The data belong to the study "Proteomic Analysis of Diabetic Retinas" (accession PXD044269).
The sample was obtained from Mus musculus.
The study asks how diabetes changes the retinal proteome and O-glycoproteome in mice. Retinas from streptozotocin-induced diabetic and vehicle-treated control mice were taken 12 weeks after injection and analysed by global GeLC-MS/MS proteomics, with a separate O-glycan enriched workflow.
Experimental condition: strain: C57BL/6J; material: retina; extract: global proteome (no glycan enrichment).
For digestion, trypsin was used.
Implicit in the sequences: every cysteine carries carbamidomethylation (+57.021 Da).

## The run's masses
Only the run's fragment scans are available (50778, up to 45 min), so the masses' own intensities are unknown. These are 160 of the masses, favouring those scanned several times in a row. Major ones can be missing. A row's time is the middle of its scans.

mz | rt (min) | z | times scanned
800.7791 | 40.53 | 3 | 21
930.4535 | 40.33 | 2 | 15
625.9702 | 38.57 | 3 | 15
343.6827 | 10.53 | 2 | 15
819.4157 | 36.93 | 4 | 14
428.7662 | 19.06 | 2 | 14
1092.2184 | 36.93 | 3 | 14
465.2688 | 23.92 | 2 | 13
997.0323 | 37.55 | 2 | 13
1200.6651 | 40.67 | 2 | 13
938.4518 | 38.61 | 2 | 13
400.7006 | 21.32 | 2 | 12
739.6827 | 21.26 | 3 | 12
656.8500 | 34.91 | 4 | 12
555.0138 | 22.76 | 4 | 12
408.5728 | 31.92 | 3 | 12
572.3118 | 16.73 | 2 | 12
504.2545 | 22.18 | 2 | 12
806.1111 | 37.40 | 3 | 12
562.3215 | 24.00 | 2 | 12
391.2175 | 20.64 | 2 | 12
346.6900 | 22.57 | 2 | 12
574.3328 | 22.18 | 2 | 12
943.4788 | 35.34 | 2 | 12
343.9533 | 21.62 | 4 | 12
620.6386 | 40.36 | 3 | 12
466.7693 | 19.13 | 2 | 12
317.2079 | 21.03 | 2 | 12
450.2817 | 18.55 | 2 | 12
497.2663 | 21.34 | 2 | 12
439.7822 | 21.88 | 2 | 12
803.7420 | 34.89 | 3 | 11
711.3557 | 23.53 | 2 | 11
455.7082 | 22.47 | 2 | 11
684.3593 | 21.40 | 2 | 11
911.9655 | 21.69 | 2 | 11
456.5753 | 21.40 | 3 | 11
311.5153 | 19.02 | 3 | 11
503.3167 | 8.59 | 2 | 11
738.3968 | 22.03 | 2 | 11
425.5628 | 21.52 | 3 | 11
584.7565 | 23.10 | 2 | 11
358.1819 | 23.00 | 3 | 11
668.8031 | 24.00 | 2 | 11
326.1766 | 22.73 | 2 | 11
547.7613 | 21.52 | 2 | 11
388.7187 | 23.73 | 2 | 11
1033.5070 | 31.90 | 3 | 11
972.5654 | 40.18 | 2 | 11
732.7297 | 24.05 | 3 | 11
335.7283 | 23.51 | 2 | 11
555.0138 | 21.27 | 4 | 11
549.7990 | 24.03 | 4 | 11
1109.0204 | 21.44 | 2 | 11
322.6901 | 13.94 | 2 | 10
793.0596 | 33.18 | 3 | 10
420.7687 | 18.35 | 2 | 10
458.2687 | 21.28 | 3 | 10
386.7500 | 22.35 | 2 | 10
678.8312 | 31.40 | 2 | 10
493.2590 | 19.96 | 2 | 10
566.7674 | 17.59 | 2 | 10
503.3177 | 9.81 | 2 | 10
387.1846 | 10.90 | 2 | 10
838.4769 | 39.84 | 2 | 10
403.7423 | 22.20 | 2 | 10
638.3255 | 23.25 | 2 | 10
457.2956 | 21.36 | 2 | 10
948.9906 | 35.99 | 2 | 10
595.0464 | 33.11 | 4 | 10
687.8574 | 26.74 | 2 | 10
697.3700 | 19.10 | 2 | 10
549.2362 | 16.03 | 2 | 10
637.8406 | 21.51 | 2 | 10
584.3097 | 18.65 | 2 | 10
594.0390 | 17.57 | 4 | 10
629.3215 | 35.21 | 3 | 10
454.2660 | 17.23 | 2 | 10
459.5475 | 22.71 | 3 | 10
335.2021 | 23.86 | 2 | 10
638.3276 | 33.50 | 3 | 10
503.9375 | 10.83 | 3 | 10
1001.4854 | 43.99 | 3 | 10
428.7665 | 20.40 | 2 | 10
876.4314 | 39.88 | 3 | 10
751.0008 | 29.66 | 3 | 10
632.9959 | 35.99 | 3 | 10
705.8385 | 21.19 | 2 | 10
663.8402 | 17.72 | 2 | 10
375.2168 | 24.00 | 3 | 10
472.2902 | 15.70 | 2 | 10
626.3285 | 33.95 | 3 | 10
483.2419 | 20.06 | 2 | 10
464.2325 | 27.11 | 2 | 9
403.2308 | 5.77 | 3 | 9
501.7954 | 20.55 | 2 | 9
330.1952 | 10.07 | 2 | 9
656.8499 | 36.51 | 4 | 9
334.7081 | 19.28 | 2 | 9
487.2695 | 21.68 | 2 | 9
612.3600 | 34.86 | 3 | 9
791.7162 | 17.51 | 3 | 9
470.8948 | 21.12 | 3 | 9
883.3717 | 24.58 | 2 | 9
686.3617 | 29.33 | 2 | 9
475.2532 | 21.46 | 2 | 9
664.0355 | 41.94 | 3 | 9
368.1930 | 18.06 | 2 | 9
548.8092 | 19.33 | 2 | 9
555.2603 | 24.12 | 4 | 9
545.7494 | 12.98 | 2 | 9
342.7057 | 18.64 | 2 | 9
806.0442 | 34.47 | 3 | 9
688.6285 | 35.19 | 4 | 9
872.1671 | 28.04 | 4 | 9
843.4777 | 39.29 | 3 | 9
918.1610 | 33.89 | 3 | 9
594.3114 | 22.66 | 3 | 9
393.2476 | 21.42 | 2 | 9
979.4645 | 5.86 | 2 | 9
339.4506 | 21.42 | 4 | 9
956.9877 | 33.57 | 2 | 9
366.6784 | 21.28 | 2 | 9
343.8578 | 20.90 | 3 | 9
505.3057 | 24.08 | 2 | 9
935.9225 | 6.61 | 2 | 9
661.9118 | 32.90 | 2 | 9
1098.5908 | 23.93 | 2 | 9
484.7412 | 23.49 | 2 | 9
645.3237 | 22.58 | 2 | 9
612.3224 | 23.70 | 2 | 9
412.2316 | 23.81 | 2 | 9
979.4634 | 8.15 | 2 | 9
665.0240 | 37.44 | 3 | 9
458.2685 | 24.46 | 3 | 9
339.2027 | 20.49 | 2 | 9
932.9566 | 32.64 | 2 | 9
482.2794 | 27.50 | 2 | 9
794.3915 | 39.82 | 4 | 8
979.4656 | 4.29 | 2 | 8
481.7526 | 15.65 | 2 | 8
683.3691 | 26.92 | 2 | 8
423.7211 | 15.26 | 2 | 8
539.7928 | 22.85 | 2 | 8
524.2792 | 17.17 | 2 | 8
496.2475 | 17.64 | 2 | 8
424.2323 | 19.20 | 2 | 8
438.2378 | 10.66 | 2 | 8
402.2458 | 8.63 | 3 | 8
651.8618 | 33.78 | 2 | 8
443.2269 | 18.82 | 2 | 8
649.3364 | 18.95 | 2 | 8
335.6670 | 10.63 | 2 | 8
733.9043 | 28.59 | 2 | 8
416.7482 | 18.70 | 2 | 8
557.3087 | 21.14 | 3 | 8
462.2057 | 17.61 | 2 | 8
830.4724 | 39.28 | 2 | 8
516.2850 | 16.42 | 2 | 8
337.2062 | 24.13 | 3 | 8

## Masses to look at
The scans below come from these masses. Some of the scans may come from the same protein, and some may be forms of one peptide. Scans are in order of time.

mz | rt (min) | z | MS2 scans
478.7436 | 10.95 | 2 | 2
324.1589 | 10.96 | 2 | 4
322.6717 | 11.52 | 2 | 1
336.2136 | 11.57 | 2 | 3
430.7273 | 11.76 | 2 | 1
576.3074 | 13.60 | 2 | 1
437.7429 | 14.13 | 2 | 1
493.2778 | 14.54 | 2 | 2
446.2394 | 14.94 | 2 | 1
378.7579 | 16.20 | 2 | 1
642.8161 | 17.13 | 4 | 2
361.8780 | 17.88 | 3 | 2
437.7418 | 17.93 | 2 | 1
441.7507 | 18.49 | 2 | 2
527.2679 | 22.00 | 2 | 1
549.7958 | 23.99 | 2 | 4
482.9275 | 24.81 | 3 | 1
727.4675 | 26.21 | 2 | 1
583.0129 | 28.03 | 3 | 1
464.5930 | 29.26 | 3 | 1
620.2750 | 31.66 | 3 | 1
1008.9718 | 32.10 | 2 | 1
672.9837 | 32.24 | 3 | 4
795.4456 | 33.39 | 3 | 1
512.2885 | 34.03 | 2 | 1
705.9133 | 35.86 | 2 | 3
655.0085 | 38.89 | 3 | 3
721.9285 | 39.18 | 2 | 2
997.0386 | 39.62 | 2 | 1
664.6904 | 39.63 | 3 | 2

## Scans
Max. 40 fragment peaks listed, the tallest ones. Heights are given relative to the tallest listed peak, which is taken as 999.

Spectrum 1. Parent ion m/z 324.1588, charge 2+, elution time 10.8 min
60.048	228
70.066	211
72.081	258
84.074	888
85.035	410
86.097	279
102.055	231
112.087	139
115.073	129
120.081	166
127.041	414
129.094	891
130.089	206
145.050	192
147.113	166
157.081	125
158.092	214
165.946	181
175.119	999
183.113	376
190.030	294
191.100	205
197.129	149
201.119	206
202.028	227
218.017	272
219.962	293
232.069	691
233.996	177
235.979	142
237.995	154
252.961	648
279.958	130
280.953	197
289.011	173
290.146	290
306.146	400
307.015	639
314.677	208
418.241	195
Fragment annotation:
* 175.12 = y_1 +R
* 290.15 = y_2 +D
* 158.09 = y_1-NH3
* 112.09 = immonium R-NH3
Top hit: TGAAGDR [fairly high]

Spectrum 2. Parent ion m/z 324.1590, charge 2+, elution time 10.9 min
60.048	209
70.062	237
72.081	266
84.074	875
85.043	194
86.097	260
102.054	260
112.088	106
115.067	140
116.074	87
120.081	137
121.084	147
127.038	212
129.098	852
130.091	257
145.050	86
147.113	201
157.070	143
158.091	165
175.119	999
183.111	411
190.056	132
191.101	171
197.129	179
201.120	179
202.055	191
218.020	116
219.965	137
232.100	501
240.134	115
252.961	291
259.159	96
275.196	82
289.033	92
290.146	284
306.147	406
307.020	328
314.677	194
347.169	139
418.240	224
Fragment annotation:
* 175.12 = y_1 +R
* 290.15 = y_2 +D
* 347.17 = y_3 +G
* 158.09 = y_1-NH3
* 112.09 = immonium R-NH3
Top hit: TGAAGDR [fairly high]

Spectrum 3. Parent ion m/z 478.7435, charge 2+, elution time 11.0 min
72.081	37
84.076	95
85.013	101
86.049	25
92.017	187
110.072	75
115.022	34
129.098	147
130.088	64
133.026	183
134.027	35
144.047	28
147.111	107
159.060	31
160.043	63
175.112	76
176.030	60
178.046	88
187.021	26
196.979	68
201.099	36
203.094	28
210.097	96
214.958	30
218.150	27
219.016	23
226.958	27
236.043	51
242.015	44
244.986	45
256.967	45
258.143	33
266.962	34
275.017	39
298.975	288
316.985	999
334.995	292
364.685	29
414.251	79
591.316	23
Fragment annotation:
* 147.11 = y_1 +K
* 218.15 = y_2 +A
* 591.32 = y_6
* 364.69 = y_7++ +H
* 130.09 = y_1-NH3
* 258.14 = y_3-NH3
* 72.08 = immonium V
* 110.07 = immonium H
Top hit: VEHTSQGAK [fairly high]

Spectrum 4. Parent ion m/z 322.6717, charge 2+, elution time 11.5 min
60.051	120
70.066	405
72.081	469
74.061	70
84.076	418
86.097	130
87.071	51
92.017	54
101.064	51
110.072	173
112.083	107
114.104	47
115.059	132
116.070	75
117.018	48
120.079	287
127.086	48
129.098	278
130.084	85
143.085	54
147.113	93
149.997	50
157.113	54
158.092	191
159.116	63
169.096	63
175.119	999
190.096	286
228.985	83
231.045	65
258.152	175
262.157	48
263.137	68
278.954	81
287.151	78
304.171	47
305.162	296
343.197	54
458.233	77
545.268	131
Fragment annotation:
* 147.11 = y_1 +K
* 130.08 = y_1-NH3
* 74.06 = a_1
* 70.07 = immonium P
Top hit: TPNAGGK [low]

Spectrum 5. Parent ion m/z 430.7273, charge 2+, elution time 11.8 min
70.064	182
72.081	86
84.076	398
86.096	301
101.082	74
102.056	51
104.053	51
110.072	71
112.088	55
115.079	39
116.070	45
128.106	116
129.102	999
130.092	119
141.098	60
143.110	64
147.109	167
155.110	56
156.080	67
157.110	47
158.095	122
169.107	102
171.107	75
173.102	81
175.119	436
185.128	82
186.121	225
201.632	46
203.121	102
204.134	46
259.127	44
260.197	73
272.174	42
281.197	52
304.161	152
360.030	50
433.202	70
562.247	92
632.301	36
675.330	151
Fragment annotation:
* 175.12 = y_1 +R
* 304.16 = y_2 +E
* 433.20 = y_3 +E
* 562.25 = y_4 +E
* 675.33 = y_5 +L
* 186.12 = b_2 +GK
* 157.11 = y_1-H2O
* 158.10 = y_1-NH3
* 281.20 = b_3-H2O
* 86.10 = immonium L/I
* 102.06 = immonium E
* 112.09 = immonium R-NH3
Top hit: GKLEEER [high]

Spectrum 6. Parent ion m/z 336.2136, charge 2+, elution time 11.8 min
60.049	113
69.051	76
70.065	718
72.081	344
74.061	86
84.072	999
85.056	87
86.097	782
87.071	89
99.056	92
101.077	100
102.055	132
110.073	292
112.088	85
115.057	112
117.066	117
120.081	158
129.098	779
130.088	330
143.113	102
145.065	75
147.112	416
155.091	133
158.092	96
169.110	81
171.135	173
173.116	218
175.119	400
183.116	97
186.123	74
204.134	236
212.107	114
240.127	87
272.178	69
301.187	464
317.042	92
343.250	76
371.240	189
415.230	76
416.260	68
Fragment annotation: no assignments
Top hit: unassigned

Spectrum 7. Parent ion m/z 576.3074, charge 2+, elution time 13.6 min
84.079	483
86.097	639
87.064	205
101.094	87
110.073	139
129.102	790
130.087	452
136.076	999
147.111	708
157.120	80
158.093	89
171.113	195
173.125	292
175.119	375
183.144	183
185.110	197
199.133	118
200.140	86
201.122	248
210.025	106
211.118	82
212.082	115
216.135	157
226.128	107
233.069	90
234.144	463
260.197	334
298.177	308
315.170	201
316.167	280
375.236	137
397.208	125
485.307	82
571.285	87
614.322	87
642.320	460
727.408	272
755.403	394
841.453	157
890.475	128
Fragment annotation:
* 147.11 = y_1 +K
* 234.14 = y_2 +S
* 397.21 = y_3 +Y
* 571.29 = b_5
* 642.32 = b_6 +A
* 755.40 = b_7 +I
* 129.10 = y_1-H2O
* 130.09 = y_1-NH3
* 216.14 = y_2-H2O
* 614.32 = a_6
* 727.41 = a_7
* 171.11 = int. VA
* 86.10 = immonium L/I
* 136.08 = immonium Y
Top hit: ADREVAIYSK [high]

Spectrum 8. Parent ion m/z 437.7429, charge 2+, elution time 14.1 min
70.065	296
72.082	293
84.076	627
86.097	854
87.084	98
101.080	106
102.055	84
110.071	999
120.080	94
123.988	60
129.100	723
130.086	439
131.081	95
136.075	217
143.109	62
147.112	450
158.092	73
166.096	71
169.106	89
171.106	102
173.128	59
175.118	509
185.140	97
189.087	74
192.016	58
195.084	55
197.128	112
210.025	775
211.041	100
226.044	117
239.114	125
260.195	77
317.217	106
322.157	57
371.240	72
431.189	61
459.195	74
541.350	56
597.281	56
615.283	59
Fragment annotation:
* 147.11 = y_1 +K
* 260.20 = y_2 +L
* 317.22 = y_3 +G
* 239.11 = b_2 +HT
* 459.20 = b_4 +GY
* 615.28 = b_6 +VG
* 130.09 = y_1-NH3
* 597.28 = b_6-H2O
* 72.08 = immonium V
* 86.10 = immonium L/I
* 110.07 = immonium H
* 136.08 = immonium Y
Top hit: HTGYVGLK [high]

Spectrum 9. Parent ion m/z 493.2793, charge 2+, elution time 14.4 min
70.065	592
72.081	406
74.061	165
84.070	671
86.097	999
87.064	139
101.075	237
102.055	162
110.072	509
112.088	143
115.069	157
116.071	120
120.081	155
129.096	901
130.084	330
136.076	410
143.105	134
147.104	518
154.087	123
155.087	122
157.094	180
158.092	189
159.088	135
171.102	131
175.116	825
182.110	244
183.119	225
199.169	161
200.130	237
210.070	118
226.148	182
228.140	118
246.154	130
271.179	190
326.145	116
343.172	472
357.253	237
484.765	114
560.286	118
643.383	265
Fragment annotation:
* 175.12 = y_1 +R
* 643.38 = y_5
* 343.17 = b_3 +REG
* 158.09 = y_1-NH3
* 271.18 = y_2-NH3
* 326.15 = b_3-NH3
* 484.77 = parent-NH3++
* 72.08 = immonium V
* 86.10 = immonium L/I
* 102.06 = immonium E
* 112.09 = immonium R-NH3
Top hit: REGQVQLR [low]

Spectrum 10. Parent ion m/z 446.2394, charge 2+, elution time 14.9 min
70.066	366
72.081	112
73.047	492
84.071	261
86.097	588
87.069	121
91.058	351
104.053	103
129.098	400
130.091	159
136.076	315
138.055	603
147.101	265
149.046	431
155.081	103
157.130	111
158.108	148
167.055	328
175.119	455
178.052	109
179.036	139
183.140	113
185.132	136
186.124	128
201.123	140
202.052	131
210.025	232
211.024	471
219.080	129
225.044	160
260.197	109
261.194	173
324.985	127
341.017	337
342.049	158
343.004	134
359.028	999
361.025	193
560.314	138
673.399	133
Fragment annotation:
* 175.12 = y_1 +R
* 560.31 = y_5
* 673.40 = y_6 +L
* 219.08 = b_2 +AM[Oxidation]
* 155.08 = b_2-CH4SO
* 86.10 = immonium L/I
* 104.05 = immonium M
Top hit: AM[Oxidation]LSANIR [fairly high]

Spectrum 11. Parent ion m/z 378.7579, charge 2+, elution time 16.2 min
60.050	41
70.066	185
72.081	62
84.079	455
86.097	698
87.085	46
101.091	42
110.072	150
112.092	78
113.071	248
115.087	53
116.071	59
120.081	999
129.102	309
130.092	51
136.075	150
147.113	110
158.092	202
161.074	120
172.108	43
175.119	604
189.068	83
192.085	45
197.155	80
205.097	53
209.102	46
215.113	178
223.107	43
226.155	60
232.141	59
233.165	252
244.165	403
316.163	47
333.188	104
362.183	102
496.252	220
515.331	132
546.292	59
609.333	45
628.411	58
Fragment annotation:
* 175.12 = y_1 +R
* 515.33 = y_5
* 628.41 = y_6 +I
* 158.09 = y_1-NH3
* 233.17 = b_5-H2O++
* 72.08 = immonium V
* 86.10 = immonium L/I
Top hit: KILGAVR [medium]

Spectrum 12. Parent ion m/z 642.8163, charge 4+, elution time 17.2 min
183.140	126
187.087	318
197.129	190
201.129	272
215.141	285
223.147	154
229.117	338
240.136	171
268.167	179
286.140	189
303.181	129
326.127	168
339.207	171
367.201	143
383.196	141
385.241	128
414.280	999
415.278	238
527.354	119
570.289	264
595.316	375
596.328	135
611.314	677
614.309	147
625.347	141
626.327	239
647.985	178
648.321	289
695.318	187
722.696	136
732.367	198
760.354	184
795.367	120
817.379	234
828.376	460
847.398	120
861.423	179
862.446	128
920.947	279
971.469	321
Fragment annotation:
* 595.32 = y_5
* 732.37 = y_6 +H
* 861.42 = y_7 +E
* 695.32 = y_11++
* 828.38 = y_13++ +HE
* 920.95 = y_15++ +GK
* 971.47 = y_16++ +T
* 647.99 = y_16+++
* 286.14 = b_3 +EGV
* 367.20 = b_4-H2O
* 648.32 = y_16+++ 13C
Top hit: EGVVEITGKHEERQDEHGYISR [fairly high]

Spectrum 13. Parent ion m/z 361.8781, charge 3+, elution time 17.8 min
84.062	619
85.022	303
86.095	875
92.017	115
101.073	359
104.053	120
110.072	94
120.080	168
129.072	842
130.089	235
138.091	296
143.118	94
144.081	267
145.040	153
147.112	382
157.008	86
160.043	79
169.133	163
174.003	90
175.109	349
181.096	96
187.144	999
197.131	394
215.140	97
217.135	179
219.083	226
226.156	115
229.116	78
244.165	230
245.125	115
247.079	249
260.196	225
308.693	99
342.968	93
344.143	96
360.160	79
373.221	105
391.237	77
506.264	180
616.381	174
Fragment annotation:
* 147.11 = y_1 +K
* 244.17 = y_2 +P
* 616.38 = y_5 +PFK
* 308.69 = y_5++
* 130.09 = y_1-NH3
* 226.16 = y_2-H2O
* 215.14 = a_2
* 373.22 = int. PFK
* 86.10 = immonium L/I
* 120.08 = immonium F
Top hit: EIQPPFKPK [fairly high]

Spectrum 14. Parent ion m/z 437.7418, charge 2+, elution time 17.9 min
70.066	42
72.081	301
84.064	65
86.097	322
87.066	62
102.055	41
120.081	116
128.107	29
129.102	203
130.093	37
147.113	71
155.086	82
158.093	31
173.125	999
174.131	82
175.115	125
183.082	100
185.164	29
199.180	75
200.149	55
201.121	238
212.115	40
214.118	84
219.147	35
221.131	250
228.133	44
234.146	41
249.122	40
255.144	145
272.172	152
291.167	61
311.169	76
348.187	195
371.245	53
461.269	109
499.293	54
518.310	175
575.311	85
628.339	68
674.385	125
Fragment annotation:
* 147.11 = y_1 +K
* 234.15 = y_2 +S
* 291.17 = y_3 +G
* 348.19 = y_4 +G
* 129.10 = y_1-H2O
* 311.17 = b_3-NH3
* 255.14 = b_5-H2O++
Top hit: KQAQAGGSK [fairly high]; or EAGVFVPR [very low]

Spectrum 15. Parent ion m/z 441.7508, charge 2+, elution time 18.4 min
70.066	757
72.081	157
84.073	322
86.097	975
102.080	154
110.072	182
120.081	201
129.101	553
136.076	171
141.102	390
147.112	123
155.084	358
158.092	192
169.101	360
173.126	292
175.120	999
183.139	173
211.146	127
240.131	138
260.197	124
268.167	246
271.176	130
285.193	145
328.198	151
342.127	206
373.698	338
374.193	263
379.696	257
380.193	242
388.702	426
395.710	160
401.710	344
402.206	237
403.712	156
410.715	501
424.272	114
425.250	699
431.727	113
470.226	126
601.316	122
Fragment annotation:
* 260.20 = y_2 +KI
* 601.32 = y_5 +PDE
* 211.15 = b_2 +LP
* 70.07 = immonium P
* 86.10 = immonium L/I
Top hit: LPAPDEKI [very low]

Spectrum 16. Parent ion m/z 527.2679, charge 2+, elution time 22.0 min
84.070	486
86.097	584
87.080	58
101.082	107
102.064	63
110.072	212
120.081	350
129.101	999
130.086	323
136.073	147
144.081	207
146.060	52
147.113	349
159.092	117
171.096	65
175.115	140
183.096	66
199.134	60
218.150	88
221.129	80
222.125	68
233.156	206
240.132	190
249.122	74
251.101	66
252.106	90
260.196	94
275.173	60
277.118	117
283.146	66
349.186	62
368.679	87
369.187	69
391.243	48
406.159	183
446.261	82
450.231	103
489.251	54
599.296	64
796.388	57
Fragment annotation:
* 147.11 = y_1 +K
* 260.20 = y_2 +I
* 391.24 = y_3 +M
* 796.39 = y_6 +FEE
* 129.10 = y_1-H2O
* 130.09 = y_1-NH3
* 240.13 = b_2-H2O
* 406.16 = int. FEE
* 86.10 = immonium L/I
* 120.08 = immonium F
Top hit: EKFEEMIK [high]

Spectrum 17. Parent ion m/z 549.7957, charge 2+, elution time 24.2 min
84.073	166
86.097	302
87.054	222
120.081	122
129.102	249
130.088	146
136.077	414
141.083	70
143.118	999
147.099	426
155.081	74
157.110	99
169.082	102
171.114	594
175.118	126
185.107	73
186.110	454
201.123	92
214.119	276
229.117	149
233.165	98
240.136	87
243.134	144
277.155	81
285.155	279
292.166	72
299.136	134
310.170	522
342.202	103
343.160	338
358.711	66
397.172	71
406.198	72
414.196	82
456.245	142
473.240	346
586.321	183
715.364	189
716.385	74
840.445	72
Fragment annotation:
* 310.17 = y_2 +YK
* 473.24 = y_3 +Y
* 586.32 = y_4 +L
* 715.36 = y_5 +E
* 171.11 = b_2 +VA
* 285.16 = b_3 +N
* 129.10 = y_1-H2O
* 130.09 = y_1-NH3
* 292.17 = y_2-H2O
* 143.12 = a_2
* 201.12 = int. VE-CO
* 214.12 = int. NV
* 229.12 = int. VE
* 243.13 = int. EL
* 277.16 = int. LY
* 342.20 = int. VEL
* 343.16 = int. NVE
* 406.20 = int. ELY
* 414.20 = int. ANVE
* 456.25 = int. NVEL
* 86.10 = immonium L/I
* 87.05 = immonium N
* 136.08 = immonium Y
Top hit: VANVELYYK [high]

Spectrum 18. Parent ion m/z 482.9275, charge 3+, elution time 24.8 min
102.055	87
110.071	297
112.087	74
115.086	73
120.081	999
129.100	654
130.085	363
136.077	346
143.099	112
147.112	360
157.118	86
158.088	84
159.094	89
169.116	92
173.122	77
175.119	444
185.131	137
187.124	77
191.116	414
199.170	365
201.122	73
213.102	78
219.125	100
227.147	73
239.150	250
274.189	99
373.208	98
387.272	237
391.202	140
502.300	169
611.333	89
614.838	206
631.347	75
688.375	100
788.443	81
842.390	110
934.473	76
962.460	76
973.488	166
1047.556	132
Fragment annotation:
* 175.12 = y_1 +R
* 274.19 = y_2 +V
* 387.27 = y_3 +I
* 502.30 = y_4 +D
* 631.35 = y_5 +E
* 973.49 = y_9
* 614.84 = y_11++ +VR
* 688.38 = y_12++ +F
* 191.12 = a_2
* 102.06 = immonium E
* 112.09 = immonium R-NH3
* 120.08 = immonium F
Top hit: AFVRPSGTEDIVR [high]

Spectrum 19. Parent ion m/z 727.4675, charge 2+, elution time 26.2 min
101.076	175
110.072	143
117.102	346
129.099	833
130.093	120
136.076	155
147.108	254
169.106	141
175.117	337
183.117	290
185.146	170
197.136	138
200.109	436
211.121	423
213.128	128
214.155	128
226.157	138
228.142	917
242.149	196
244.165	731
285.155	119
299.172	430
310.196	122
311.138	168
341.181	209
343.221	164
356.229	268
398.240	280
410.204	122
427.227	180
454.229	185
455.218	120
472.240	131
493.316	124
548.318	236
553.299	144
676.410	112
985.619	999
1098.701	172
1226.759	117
Fragment annotation:
* 175.12 = y_1 +R
* 548.32 = y_4 +PYL
* 676.41 = y_5 +K
* 985.62 = y_8 +PLV
* 493.32 = y_8++
* 1098.70 = y_9 +L
* 1226.76 = y_10 +Q
* 356.23 = b_3 +VKQ
* 136.08 = immonium Y
Top hit: VKQLPLVKPYLR [high]

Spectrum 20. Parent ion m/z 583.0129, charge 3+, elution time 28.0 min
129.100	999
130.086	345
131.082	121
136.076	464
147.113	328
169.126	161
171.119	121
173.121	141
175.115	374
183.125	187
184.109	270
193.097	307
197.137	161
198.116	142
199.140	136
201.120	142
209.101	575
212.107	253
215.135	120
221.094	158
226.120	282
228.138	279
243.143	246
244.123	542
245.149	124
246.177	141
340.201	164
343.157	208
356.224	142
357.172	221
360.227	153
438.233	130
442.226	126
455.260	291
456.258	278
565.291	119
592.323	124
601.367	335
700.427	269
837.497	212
Fragment annotation:
* 147.11 = y_1 +K
* 246.18 = y_2 +V
* 360.23 = y_3 +N
* 601.37 = y_6 +GAL
* 700.43 = y_7 +V
* 837.50 = y_8 +H
* 243.14 = b_2 +NK
* 356.22 = b_3 +L
* 129.10 = y_1-H2O
* 130.09 = y_1-NH3
* 226.12 = b_2-NH3
* 343.16 = int. DQV
* 357.17 = int. LDQ
* 442.23 = int. DQVV
Top hit: NKLDQVVIHVGALNVK [high]

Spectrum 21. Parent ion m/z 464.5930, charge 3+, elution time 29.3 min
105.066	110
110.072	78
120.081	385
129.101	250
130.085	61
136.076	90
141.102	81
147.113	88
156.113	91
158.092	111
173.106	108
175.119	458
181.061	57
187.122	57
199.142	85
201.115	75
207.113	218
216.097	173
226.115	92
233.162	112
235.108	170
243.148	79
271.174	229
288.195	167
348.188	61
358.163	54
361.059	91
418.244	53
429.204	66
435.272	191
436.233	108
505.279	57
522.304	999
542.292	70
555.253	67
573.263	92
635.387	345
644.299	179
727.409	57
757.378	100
Fragment annotation:
* 175.12 = y_1 +R
* 435.27 = y_3 +FL
* 522.30 = y_4 +S
* 635.39 = y_5 +I
* 216.10 = b_2 +SQ
* 573.26 = b_5 +NKD
* 644.30 = b_6 +A
* 757.38 = b_7 +L
* 158.09 = y_1-NH3
* 271.17 = y_2-NH3
* 418.24 = y_3-NH3
* 505.28 = y_4-NH3
* 555.25 = b_5-H2O
* 207.11 = int. SF-CO
* 235.11 = int. SF
* 120.08 = immonium F
Top hit: SQNKDALISFLR [high]

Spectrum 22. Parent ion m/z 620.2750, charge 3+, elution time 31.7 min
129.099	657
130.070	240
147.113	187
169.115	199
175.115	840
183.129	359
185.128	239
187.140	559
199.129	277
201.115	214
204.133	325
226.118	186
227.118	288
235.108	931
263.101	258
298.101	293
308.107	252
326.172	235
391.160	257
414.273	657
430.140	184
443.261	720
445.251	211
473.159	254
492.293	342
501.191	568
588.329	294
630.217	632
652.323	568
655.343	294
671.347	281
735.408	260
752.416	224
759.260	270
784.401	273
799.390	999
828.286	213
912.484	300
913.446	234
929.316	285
Fragment annotation:
* 492.29 = y_4
* 652.32 = y_5 +C
* 799.39 = y_6 +F
* 912.48 = y_7 +L
* 430.14 = b_4
* 630.22 = b_6 +AE
* 759.26 = b_7 +E
* 828.29 = b_8-H2O
Top hit: M[Oxidation]E[Dehydrated]GNAEESTLFCFAVR [very low]; or M[Oxidation]EGNAE[Dehydrated]ESTLFCFAVR [very low]

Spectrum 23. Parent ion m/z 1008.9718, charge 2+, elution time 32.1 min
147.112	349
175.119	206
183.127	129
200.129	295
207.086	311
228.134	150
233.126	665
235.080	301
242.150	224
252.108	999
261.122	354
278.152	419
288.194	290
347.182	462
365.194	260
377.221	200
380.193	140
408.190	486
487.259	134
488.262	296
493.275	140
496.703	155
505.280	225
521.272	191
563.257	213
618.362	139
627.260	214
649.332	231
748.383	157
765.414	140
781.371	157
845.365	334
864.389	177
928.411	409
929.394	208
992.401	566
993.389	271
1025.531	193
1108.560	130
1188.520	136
Fragment annotation:
* 147.11 = y_1 +K
* 278.15 = y_2 +M
* 377.22 = y_3 +V
* 505.28 = y_4 +Q
* 618.36 = y_5 +I
* 1025.53 = y_8 +PYF
* 252.11 = b_2 +HN
* 365.19 = b_3 +I
* 627.26 = b_5 +M[Oxidation]D
* 845.37 = b_7 +FA
* 992.40 = b_8 +M[Oxidation]
* 496.70 = b_8++
* 261.12 = y_2-NH3
* 488.26 = y_4-NH3
* 235.08 = b_2-NH3
* 347.18 = b_3-H2O
* 563.26 = b_5-CH4SO
* 1188.52 = b_10-CH4SO
* 228.13 = int. NI
* 242.15 = int. IQ
* 408.19 = int. PYF
* 521.27 = int. PYFI
* 649.33 = int. PYFIQ
Top hit: HNIM[Oxidation]DFAM[Oxidation]PYFIQVMK [high]

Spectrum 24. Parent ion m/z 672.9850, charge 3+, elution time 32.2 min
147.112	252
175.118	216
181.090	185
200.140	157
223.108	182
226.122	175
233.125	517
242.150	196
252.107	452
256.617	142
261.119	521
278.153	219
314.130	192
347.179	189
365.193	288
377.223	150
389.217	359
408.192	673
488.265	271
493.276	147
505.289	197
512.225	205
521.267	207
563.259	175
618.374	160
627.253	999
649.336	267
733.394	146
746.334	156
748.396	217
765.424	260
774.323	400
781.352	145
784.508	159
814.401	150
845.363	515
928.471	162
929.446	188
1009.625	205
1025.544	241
Same neutral mass as scan 23, at another charge and at about the same time. The peaks in common include that scan's b_5, b_7, y_1, y_2, y_3, y_4, y_5 and y_8.
Fragment annotation:
* 147.11 = y_1 +K
* 278.15 = y_2 +M
* 377.22 = y_3 +V
* 505.29 = y_4 +Q
* 618.37 = y_5 +I
* 765.42 = y_6 +F
* 1025.54 = y_8 +PY
* 252.11 = b_2 +HN
* 365.19 = b_3 +I
* 512.23 = b_4 +M[Oxidation]
* 256.62 = b_4++
* 627.25 = b_5 +D
* 314.13 = b_5++
* 774.32 = b_6 +F
* 845.36 = b_7 +A
* 748.40 = y_6-NH3
* 347.18 = b_3-H2O
* 563.26 = b_5-CH4SO
* 242.15 = int. IQ
* 389.22 = int. FIQ
* 408.19 = int. PYF
* 649.34 = int. PYFIQ
Top hit: HNIM[Oxidation]DFAM[Oxidation]PYFIQVMK [high]

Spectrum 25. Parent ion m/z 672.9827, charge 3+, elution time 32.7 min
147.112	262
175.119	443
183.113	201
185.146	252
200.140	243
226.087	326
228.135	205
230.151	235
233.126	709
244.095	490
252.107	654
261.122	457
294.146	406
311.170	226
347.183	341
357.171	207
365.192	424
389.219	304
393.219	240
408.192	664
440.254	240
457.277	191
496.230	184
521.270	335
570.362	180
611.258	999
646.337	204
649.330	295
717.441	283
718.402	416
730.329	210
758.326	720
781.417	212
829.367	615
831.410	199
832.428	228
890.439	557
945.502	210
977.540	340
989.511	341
The same neutral mass as scan 23, at another charge. A modification may sit on another residue here, which would move the fragments between the two sites. The peaks in common include that scan's b_2, b_3 and y_1.
Fragment annotation:
* 147.11 = y_1 +K
* 294.15 = y_2 +M[Oxidation]
* 393.22 = y_3 +V
* 521.27 = y_4 +Q
* 781.42 = y_6 +FI
* 252.11 = b_2 +HN
* 365.19 = b_3 +I
* 496.23 = b_4 +M
* 611.26 = b_5 +D
* 758.33 = b_6 +F
* 829.37 = b_7 +A
* 230.15 = y_2-CH4SO
* 457.28 = y_4-CH4SO
* 570.36 = y_5-CH4SO
* 977.54 = y_8-CH4SO
* 347.18 = b_3-H2O
* 730.33 = a_6
* 389.22 = int. FIQ
* 408.19 = int. PYF
* 649.33 = int. PYFIQ
Top hit: HNIMDFAM[Oxidation]PYFIQVM[Oxidation]K [high]

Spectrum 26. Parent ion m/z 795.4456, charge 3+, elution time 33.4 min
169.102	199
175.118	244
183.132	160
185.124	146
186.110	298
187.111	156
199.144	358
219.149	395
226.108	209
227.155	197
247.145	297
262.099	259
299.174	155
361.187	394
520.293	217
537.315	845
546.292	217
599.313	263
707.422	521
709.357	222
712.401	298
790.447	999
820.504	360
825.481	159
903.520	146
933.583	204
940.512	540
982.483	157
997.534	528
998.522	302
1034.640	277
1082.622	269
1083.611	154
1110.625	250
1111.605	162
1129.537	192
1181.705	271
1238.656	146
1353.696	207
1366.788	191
Fragment annotation:
* 790.45 = y_7
* 903.52 = y_8 +I
* 599.31 = b_5
* 712.40 = b_6 +L
* 825.48 = b_7 +L
* 940.51 = b_8 +D
* 997.53 = b_9 +G
* 1110.63 = b_10 +I
* 1238.66 = b_11 +Q
* 1353.70 = b_12 +D
* 1082.62 = a_10
* 299.17 = int. GIQ
Top hit: IRAEELLDGIQDKIPTFQGLK [high]

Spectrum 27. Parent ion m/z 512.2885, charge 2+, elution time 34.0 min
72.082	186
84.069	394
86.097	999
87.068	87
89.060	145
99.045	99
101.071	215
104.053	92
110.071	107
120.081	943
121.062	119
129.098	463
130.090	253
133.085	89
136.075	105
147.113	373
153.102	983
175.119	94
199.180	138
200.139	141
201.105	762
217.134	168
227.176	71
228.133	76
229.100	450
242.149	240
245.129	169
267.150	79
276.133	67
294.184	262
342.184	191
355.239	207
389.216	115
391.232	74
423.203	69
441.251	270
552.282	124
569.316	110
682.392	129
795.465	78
Fragment annotation:
* 147.11 = y_1 +K
* 294.18 = y_2 +F
* 441.25 = y_3 +F
* 569.32 = y_4 +Q
* 682.39 = y_5 +L
* 795.47 = y_6 +L
* 229.10 = b_2 +PM
* 342.18 = b_3 +L
* 552.28 = y_4-NH3
* 201.11 = a_2
* 199.18 = int. LL-CO
* 227.18 = int. LL
* 242.15 = int. LQ
* 276.13 = int. QF
* 389.22 = int. LQF
* 423.20 = int. QFF
* 86.10 = immonium L/I
* 101.07 = immonium Q
* 104.05 = immonium M
* 120.08 = immonium F
Top hit: PMLLQFFK [high]

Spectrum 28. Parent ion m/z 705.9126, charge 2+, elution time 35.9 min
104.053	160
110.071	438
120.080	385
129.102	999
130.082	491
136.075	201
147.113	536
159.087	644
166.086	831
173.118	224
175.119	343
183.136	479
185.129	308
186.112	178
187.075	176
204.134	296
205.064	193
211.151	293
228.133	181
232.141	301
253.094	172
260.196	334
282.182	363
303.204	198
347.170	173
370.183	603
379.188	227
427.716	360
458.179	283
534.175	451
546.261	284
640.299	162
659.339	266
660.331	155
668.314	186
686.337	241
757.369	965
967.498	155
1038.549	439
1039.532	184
Fragment annotation:
* 147.11 = y_1 +K
* 260.20 = y_2 +L
* 205.06 = b_2 +M[Oxidation]G
* 686.34 = b_6
* 757.37 = b_7 +A
* 967.50 = b_9 +PI
* 1038.55 = b_10 +A
* 129.10 = y_1-H2O
* 668.31 = b_6-H2O
* 282.18 = int. API
* 104.05 = immonium M
Top hit: M[Oxidation]GLWVT[Dehydrated]APIALLK [medium]

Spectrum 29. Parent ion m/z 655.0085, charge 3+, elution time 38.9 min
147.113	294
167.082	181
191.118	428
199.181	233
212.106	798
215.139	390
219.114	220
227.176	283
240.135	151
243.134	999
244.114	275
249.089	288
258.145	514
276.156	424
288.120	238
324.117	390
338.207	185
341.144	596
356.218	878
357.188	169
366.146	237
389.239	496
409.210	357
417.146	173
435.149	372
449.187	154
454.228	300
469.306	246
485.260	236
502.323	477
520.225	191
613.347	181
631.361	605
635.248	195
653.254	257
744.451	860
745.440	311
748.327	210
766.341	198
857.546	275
Fragment annotation:
* 147.11 = y_1 +K
* 276.16 = y_2 +E
* 389.24 = y_3 +L
* 502.32 = y_4 +L
* 631.36 = y_5 +E
* 744.45 = y_6 +I
* 857.55 = y_7 +L
* 219.11 = b_2 +AF
* 366.15 = b_3 +M[Oxidation]
* 653.25 = b_6 +TAD
* 766.34 = b_7 +L
* 258.15 = y_2-H2O
* 613.35 = y_5-H2O
* 449.19 = b_4-H2O
* 520.23 = b_5-H2O
* 635.25 = b_6-H2O
* 748.33 = b_7-H2O
* 191.12 = a_2
* 199.18 = int. LI-CO
* 215.14 = int. EL-CO
* 227.18 = int. LI
* 243.13 = int. EL
* 249.09 = int. M[Oxidation]T
* 288.12 = int. TAD
* 338.21 = int. ELI-H2O
* 341.14 = int. PNE
* 356.22 = int. ELI
* 454.23 = int. LPNE
* 485.26 = int. ELIE
Top hit: AFM[Oxidation]TADLPNELIELLEK [high]

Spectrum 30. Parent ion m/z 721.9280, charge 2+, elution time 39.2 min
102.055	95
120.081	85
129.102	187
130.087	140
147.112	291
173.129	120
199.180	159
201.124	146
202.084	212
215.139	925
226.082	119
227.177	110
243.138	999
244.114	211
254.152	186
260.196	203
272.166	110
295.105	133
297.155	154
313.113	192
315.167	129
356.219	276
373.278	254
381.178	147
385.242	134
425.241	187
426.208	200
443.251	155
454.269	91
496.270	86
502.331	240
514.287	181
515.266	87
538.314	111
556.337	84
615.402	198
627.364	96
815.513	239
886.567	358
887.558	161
Fragment annotation:
* 147.11 = y_1 +K
* 260.20 = y_2 +L
* 373.28 = y_3 +L
* 502.33 = y_4 +E
* 615.40 = y_5 +L
* 815.51 = y_7 +SL
* 886.57 = y_8 +A
* 243.14 = b_2 +IE
* 129.10 = y_1-H2O
* 130.09 = y_1-NH3
* 215.14 = a_2
* 173.13 = int. SL-CO
* 199.18 = int. LL-CO
* 201.12 = int. SL
* 202.08 = int. NS
* 227.18 = int. LL
* 297.16 = int. NSL-H2O
* 315.17 = int. NSL
* 356.22 = int. LLE
* 385.24 = int. LASL
* 443.25 = int. SLLE
* 102.06 = immonium E
Top hit: IENSLASLLELLK [high]

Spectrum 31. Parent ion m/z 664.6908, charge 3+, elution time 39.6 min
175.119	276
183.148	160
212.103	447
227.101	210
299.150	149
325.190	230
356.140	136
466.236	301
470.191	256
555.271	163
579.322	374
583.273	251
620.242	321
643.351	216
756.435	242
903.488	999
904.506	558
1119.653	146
Fragment annotation:
* 175.12 = y_1 +R
* 466.24 = y_4 +GYA
* 579.32 = y_5 +I
* 903.49 = y_8 +PNL
* 227.10 = b_2 +PE
* 356.14 = b_3 +E
* 470.19 = b_4 +N
* 583.27 = b_5 +I
* 555.27 = a_5
* 212.10 = int. PN
Top hit: PEENIFLFVPNLIGYAR [high]

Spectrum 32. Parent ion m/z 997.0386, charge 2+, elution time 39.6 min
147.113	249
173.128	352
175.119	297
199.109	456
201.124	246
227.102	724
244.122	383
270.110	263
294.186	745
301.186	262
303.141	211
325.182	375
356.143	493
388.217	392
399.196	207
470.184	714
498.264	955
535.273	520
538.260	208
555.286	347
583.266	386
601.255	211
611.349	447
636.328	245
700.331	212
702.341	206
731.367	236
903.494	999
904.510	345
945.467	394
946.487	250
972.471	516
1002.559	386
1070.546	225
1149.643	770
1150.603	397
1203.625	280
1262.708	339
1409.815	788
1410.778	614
Fragment annotation:
* 175.12 = y_1 +R
* 903.49 = y_8
* 1002.56 = y_9 +V
* 1149.64 = y_10 +F
* 1262.71 = y_11 +L
* 1409.82 = y_12 +F
* 227.10 = b_2 +PE
* 356.14 = b_3 +E
* 470.18 = b_4 +N
* 583.27 = b_5 +I
* 972.47 = b_8-H2O
* 199.11 = a_2
* 325.18 = int. PNL
Top hit: PEENIFLFVPNLIGYAR via the M+1 peak [high]

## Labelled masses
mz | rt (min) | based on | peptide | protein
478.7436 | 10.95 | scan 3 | VEHTSQGAK | Pygm
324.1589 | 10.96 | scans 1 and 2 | TGAAGDR | a variant or close relative of Kif1a
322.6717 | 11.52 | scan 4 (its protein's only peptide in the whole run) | TPNAGGK (uncertain) | Zc3h4, if the peptide is right (rests on one peptide)
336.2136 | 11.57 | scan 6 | no label | -
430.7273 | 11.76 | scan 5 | GKLEEER | Gnb5 (or a close relative)
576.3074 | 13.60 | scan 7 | ADREVAIYSK | Gnb5
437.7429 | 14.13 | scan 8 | HTGYVGLK | Usp7
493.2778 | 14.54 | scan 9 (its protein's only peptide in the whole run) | REGQVQLR (uncertain) | Acsbg3, if the peptide is right (rests on one peptide)
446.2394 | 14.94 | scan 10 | AM[Oxidation]LSANIR | Cltc
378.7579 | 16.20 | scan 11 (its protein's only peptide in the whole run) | KILGAVR (uncertain) | Ush1g, if the peptide is right (rests on one peptide)
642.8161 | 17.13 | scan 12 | EGVVEITGKHEERQDEHGYISR | Hspb1
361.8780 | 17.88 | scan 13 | EIQPPFKPK | Prkca
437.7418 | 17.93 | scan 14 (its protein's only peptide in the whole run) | KQAQAGGSK | Zc3h15 (rests on one peptide)
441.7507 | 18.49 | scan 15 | LPAPDEKI (only a guess) | Pygm, if the peptide is right
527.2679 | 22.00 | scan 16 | EKFEEMIK | Cct5
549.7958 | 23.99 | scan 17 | VANVELYYK | Cltc
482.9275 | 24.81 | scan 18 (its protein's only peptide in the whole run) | AFVRPSGTEDIVR | Pgm3 (rests on one peptide)
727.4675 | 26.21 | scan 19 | VKQLPLVKPYLR | Cltc
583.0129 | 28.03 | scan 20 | NKLDQVVIHVGALNVK | Npl
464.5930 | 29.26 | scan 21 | SQNKDALISFLR | Npl
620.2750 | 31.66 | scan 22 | M[Oxidation]E[Dehydrated]GNAEESTLFCFAVR (only a guess) | Cltc, if the peptide is right
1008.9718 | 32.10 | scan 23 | HNIM[Oxidation]DFAM[Oxidation]PYFIQVMK | Cltc
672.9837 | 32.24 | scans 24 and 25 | HNIM[Oxidation]DFAM[Oxidation]PYFIQVMK | Cltc
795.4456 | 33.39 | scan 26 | IRAEELLDGIQDKIPTFQGLK | Npl
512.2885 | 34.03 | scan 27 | PMLLQFFK | Usp7
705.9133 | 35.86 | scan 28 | M[Oxidation]GLWVT[Dehydrated]APIALLK (uncertain) | Cdipt, if the peptide is right
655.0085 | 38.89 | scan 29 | AFM[Oxidation]TADLPNELIELLEK | Cltc
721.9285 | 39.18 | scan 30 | IENSLASLLELLK | Naa25
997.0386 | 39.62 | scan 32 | PEENIFLFVPNLIGYAR via the M+1 peak | Cdipt
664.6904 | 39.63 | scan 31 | PEENIFLFVPNLIGYAR | Cdipt

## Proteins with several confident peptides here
- Scans 5 and 7: 2 peptides of Guanine nucleotide-binding protein subunit beta-5 (Gnb5, P62881). These scans cover residues 66-72 and 312-321 of its 395 residues. 1 of the peptides could also come from a close relative.
- Scans 8 and 27: 2 peptides of Ubiquitin carboxyl-terminal hydrolase 7 (Usp7, Q6A4J8). These scans cover residues 211-218 and 835-842 of its 1103 residues.
- Scans 10, 17, 19, 23, 24, 25 and 29: 5 peptides of Clathrin heavy chain 1 (Cltc, Q68FD5). These scans cover residues 669-676, 994-1010, 1398-1406, 1442-1453 and 1589-1604 of its 1675 residues. Scan 22 may belong here too.
- Scans 20, 21 and 26: 3 peptides of N-acetylneuraminate lyase (Npl, Q9DCJ9). These scans cover residues 76-91, 118-129 and 153-173 of its 320 residues.